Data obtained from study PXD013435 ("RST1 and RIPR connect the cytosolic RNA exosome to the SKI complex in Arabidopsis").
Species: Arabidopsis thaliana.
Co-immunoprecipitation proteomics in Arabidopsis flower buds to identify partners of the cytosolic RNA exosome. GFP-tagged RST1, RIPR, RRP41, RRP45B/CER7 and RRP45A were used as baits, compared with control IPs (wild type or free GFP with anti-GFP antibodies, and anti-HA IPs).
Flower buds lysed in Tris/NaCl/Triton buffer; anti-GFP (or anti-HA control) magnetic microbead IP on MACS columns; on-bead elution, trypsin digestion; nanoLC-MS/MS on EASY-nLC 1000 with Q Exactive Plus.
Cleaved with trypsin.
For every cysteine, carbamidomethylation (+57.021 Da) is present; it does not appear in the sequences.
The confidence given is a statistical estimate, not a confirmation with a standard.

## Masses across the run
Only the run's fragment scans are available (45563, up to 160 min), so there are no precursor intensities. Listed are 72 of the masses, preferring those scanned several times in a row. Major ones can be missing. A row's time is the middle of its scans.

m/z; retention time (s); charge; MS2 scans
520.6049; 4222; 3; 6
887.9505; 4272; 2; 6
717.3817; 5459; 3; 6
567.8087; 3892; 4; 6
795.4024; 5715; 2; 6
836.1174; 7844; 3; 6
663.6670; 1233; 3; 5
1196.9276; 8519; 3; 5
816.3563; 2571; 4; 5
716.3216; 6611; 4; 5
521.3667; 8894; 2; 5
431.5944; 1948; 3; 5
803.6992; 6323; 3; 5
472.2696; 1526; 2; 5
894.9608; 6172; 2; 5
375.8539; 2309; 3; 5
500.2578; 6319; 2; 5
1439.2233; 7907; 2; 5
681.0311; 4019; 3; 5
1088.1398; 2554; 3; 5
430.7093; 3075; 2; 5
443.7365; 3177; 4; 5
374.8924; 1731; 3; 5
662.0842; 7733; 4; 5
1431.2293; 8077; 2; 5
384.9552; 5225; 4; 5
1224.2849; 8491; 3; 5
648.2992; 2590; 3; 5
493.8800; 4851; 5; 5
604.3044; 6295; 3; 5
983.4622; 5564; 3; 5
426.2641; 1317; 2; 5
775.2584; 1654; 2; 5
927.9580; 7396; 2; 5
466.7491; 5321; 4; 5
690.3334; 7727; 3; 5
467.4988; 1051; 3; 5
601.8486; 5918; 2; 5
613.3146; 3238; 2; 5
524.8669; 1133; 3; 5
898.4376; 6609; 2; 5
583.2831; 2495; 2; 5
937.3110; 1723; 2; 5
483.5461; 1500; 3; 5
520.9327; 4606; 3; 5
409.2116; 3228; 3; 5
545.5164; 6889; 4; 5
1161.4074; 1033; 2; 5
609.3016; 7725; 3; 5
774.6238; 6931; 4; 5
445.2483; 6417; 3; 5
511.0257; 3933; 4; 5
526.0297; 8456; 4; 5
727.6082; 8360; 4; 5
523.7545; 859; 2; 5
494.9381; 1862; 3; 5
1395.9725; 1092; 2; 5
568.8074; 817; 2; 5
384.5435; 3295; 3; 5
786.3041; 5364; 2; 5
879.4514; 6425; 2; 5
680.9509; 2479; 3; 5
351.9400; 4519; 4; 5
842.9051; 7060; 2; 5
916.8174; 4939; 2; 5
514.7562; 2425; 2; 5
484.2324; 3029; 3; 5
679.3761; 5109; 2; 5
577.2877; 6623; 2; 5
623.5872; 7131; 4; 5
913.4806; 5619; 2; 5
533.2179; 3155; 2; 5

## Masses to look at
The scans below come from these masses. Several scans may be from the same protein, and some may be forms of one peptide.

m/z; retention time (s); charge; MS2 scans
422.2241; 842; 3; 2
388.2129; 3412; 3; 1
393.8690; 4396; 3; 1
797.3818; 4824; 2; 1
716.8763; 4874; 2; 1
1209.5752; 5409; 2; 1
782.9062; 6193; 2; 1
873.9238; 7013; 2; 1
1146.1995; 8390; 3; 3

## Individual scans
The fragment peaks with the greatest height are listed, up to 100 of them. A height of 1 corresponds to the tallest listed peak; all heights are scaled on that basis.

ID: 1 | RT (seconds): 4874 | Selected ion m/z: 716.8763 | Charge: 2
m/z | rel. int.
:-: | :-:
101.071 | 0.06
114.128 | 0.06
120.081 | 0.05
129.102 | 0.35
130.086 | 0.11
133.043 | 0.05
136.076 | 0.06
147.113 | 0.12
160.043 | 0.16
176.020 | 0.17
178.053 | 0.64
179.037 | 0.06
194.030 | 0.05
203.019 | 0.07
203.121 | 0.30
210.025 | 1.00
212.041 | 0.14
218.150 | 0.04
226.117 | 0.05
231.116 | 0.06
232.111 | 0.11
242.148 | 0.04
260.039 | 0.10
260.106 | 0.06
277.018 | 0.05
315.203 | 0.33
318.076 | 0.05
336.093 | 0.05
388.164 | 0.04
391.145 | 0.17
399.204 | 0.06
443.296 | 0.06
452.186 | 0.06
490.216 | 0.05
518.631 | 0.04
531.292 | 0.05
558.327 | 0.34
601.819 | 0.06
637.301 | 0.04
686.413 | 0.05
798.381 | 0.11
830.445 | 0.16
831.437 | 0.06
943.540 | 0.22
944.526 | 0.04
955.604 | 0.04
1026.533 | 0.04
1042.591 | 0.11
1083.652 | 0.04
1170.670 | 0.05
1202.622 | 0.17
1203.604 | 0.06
Peak assignments:
  147.113 y1 +K
  218.150 y2 +A
  315.203 y3 +P
  443.296 y4 +K
  830.445 y7 +CNL
  943.540 y8 +L
  1042.591 y9 +V
  1202.622 y10 +C
  601.819 y10(2+)
  231.116 b2 +MV
  391.145 b3 +C
  490.216 b4 +V
  129.102 y1-H2O
  130.086 y1-NH3
  203.121 a2
  388.164 int LCN
  133.043 immonium C(cam)
Proposed peptide: MVCVLCNLKPAK
Estimated probability: 99%
Other possibilities: none found
From: Methionine--tRNA ligase, cytoplasmic (At4g13780, Q9SVN5)

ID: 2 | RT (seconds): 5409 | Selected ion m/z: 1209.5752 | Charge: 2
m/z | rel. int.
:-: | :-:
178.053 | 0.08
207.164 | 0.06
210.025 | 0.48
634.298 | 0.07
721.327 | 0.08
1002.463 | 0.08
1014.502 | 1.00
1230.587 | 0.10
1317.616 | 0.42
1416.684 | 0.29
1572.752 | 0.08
Peak assignments:
  634.298 y6
  721.327 y7 +S
  1014.502 y10 +PPV
  1230.587 y12 +SE
  1317.616 y13 +S
  1416.684 y14 +V
  1572.752 y16 +GV
  1002.463 b11
Proposed peptide: IGLSGSDESGVVSSEPPVSCQAGAK
Estimated probability: 90%
Other possibilities: none found
From: ELKS/Rab6-interacting/CAST family protein (At4g02880, F4JHW4)

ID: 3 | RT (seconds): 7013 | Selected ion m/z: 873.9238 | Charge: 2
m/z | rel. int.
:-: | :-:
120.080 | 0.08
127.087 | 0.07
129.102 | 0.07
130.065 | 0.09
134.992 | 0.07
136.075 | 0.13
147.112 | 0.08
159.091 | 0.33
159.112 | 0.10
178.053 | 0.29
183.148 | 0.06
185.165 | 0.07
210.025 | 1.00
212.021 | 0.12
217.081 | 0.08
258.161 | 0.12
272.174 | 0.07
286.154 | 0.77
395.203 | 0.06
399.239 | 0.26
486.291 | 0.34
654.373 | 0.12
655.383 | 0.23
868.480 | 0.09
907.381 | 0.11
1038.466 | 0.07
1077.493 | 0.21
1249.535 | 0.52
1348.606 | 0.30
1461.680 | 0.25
Peak assignments:
  147.112 y1 +K
  907.381 y7
  1077.493 y9 +GI
  1249.535 y11 +GD
  1348.606 y12 +V
  1461.680 y13 +L
  286.154 b2 +VW
  399.239 b3 +L
  129.102 y1-H2O
  258.161 a2
  159.091 immonium W
Proposed peptide: VWLVGDGIENEEQMK
Estimated probability: 90%
Other possibilities: none found
From: Protein CER1-like 1 (At1g02190, F4HVX7)

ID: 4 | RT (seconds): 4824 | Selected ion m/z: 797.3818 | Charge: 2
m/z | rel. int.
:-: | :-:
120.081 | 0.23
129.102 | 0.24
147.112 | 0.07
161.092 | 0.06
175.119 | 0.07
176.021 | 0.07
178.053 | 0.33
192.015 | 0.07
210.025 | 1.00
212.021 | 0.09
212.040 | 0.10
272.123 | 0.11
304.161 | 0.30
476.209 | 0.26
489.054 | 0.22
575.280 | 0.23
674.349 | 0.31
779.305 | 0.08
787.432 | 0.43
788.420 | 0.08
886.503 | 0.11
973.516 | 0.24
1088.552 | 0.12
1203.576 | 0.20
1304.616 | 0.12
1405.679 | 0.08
Peak assignments:
  175.119 y1 +R
  304.161 y2 +E
  476.209 y4 +GD
  575.280 y5 +V
  674.349 y6 +V
  787.432 y7 +L
  886.503 y8 +V
  973.516 y9 +S
  1088.552 y10 +D
  1203.576 y11 +D
  1304.616 y12 +T
  1405.679 y13 +T
  272.123 b3-H2O
  161.092 a2
Proposed peptide: STTTDDSVLVVGDER
Estimated probability: 99%
Other possibilities: none found
From: Probable receptor-like protein kinase At5g38990 (At5g38990, Q9FID9) (or a close relative)

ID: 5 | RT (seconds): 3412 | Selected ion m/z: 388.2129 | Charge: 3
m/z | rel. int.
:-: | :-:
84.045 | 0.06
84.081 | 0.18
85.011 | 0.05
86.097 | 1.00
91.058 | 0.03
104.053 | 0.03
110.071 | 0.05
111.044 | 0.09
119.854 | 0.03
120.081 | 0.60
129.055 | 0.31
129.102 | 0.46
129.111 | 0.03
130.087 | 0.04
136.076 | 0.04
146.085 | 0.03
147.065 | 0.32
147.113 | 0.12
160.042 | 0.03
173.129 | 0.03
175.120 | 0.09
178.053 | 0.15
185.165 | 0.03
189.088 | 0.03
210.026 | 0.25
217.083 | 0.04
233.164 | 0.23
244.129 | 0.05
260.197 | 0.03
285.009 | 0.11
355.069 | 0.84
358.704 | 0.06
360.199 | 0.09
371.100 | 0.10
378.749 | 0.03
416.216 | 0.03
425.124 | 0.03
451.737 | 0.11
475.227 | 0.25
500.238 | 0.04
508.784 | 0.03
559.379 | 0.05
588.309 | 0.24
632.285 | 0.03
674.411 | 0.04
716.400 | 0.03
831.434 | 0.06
Peak assignments:
  175.120 y1 +R
  360.199 y3 +NA
  475.227 y4 +D
  588.309 y5 +I
  716.400 y6 +K
  358.704 y6(2+)
  831.434 y7 +D
  416.216 y7(2+)
  451.737 y8(2+) +A
  233.164 a2
  244.129 int DK
  84.081 immonium K-NH3
  86.097 immonium L/I
  120.081 immonium F
Proposed peptide: FIADKIDNAR
Estimated probability: 99%
Other possibilities: none found
From: Asparagine--tRNA ligase, cytoplasmic 2 (SYNC2, Q9SW95)

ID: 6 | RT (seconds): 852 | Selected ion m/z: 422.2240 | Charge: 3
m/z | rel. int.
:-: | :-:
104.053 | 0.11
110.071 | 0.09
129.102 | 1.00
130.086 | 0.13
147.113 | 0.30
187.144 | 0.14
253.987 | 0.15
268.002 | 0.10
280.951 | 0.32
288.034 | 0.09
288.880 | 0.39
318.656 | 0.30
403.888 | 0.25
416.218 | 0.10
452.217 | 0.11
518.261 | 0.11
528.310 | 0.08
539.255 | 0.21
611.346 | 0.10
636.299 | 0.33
Peak assignments:
  147.113 y1 +K
  452.217 y4 +SSM
  539.255 y5 +S
  636.299 y6 +P
  318.656 y6(2+)
  518.261 y10(2+)
  129.102 y1-H2O
  130.086 y1-NH3
  611.346 b6-H2O
  416.218 prec-H2O(3+)
  104.053 immonium M
Proposed peptide: TKKPSSPSSSMK
Estimated probability: 90%
Other possibilities: none found
From: Reticulon-like protein B1 (RTNLB1, Q9SUR3)

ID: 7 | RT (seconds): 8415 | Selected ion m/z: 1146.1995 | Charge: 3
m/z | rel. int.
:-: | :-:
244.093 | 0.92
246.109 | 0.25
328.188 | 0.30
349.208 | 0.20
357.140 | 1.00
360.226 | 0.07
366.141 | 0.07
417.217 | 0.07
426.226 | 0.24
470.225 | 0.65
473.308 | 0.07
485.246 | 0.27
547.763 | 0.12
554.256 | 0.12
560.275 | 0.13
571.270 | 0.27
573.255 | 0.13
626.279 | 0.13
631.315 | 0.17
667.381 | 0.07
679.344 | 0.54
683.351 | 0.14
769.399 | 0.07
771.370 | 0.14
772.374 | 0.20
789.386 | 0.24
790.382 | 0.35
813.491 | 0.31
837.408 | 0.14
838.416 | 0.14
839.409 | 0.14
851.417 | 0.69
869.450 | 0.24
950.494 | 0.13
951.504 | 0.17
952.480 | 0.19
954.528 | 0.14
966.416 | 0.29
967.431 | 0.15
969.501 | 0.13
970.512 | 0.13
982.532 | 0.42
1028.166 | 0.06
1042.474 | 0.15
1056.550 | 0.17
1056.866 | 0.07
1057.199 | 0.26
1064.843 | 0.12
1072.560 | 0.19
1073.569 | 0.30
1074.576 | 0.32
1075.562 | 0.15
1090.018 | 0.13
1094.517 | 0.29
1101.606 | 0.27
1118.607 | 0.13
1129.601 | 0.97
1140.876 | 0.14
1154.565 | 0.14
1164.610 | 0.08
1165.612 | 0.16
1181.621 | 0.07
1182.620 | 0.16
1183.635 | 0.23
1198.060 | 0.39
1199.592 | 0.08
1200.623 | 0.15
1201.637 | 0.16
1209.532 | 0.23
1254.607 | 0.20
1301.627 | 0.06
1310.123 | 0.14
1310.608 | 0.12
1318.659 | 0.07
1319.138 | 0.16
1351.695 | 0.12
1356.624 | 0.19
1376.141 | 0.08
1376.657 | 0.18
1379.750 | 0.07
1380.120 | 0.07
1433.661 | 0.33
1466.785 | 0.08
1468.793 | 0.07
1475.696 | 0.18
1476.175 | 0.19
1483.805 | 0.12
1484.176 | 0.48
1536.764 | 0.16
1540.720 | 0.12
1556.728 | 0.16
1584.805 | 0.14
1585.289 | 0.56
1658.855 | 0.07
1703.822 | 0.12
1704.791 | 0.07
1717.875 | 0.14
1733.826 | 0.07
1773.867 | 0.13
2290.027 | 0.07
Peak assignments:
  349.208 y3 +TTK
  679.344 y6 +GCI
  966.416 y9 +DGD
  1094.517 y10 +K
  547.763 y10(2+)
  1209.532 y11 +D
  1356.624 y12 +F
  1556.728 y14 +SL
  1703.822 y15 +F
  1090.018 y19(2+)
  1154.565 y20(2+) +E
  1198.060 y21(2+) +S
  1254.607 y22(2+) +I
  1376.141 y24(2+) +DQ
  1433.661 y25(2+) +D
  1484.176 y26(2+) +T
  1540.720 y27(2+) +L
  357.140 b3 +[Acetyl]-ADQ
  470.225 b4 +L
  571.270 b5 +T
  1042.474 b9
  2290.027 y20-H2O
  1310.123 y23-NH3(2+)
  1475.696 y26-NH3(2+)
  554.256 b5-NH3
Proposed peptide: [Acetyl]-ADQLTDDQISEFKEAFSLFDKDGDGCITTK
Estimated probability: 99%
Other possibilities: none found
From: Calmodulin-2 (CAM2, P0DH97) (or a close relative)

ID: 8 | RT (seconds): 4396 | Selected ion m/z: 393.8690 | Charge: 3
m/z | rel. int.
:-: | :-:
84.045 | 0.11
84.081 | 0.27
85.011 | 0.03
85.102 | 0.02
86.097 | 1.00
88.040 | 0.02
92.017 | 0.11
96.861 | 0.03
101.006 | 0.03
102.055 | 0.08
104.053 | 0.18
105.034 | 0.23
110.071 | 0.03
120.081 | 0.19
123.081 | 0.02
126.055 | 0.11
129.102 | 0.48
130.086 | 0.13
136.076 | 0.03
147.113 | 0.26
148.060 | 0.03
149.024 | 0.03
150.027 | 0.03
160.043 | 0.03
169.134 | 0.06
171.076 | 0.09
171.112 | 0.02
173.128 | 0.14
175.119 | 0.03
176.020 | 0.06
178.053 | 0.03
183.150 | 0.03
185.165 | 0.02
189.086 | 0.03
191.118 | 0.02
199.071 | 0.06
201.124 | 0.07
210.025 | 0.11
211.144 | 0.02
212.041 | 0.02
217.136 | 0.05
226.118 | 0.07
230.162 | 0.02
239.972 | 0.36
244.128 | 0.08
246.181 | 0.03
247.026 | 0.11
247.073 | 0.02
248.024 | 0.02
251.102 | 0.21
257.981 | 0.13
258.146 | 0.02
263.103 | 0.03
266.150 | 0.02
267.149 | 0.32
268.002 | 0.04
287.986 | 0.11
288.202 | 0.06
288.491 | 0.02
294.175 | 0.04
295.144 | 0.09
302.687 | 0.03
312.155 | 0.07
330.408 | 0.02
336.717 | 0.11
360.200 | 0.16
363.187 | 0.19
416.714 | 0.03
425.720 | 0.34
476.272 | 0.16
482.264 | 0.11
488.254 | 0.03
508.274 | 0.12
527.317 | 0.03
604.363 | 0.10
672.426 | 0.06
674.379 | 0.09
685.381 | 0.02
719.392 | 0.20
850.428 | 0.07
Peak assignments:
  147.113 y1 +K
  363.187 y3 +SE
  476.272 y4 +I
  604.363 y5 +K
  302.687 y5(2+)
  719.392 y6 +D
  360.200 y6(2+)
  850.428 y7 +M
  425.720 y7(2+)
  482.264 y8(2+) +L
  129.102 y1-H2O
  130.086 y1-NH3
  258.146 y2-H2O
  294.175 y5-NH3(2+)
  416.714 y7-H2O(2+)
  199.071 b2-H2O
  312.155 b3-H2O
  102.055 a1
  189.086 a2
  173.128 int SL-CO
  201.124 int SL
  244.128 int DK
  247.073 int MD
  488.254 int LMDK
  84.045 immonium E-H2O
  84.081 immonium K-NH3
  86.097 immonium L/I
  88.040 immonium D
  104.053 immonium M
Proposed peptide: ESLMDKISEK
Estimated probability: 99%
Other possibilities: none found
From: Reticulon-like protein B1 (RTNLB1, Q9SUR3)

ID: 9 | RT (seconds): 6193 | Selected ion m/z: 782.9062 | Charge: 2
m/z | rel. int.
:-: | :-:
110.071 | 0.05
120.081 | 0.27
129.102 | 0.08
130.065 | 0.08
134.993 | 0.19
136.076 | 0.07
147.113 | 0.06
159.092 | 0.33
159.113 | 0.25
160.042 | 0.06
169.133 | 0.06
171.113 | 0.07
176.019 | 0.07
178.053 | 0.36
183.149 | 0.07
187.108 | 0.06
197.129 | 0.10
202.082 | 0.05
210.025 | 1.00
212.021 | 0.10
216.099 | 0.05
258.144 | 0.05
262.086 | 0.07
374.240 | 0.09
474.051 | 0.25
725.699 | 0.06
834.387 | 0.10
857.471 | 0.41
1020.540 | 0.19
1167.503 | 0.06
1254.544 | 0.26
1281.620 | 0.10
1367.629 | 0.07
Peak assignments:
  147.113 y1 +K
  374.240 y4 +GVA
  857.471 y9
  1020.540 y10 +Y
  1281.620 y12 +TC
  171.113 b2 +GL
  129.102 y1-H2O
  136.076 immonium Y
Proposed peptide: GLLTCYPDATVGVAK
Estimated probability: 90%
Other possibilities: none found
From: Chloride channel protein CLC-f (CLC-F, Q8RXR2)

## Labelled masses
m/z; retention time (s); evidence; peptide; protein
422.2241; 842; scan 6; TKKPSSPSSSMK; RTNLB1
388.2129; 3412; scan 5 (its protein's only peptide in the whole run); FIADKIDNAR; SYNC2 (rests on one peptide)
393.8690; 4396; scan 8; ESLMDKISEK; RTNLB1
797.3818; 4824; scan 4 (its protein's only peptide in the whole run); STTTDDSVLVVGDER; At5g38990 (or a close relative) (rests on one peptide)
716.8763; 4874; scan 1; MVCVLCNLKPAK; At4g13780
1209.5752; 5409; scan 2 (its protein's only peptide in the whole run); IGLSGSDESGVVSSEPPVSCQAGAK; ELKS/Rab6-interacting/CAST family protein (F4JHW4) (rests on one peptide)
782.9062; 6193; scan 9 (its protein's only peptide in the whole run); GLLTCYPDATVGVAK; CLC-F (rests on one peptide)
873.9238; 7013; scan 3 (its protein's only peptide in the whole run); VWLVGDGIENEEQMK; At1g02190 (rests on one peptide)
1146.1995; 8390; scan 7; [Acetyl]-ADQLTDDQISEFKEAFSLFDKDGDGCITTK; CAM2 (or a close relative)

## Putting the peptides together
- Scans 6 and 8: 2 peptides of Reticulon-like protein B1 (RTNLB1, Q9SUR3). These scans cover residues 24-33 and 56-67 of its 275 residues.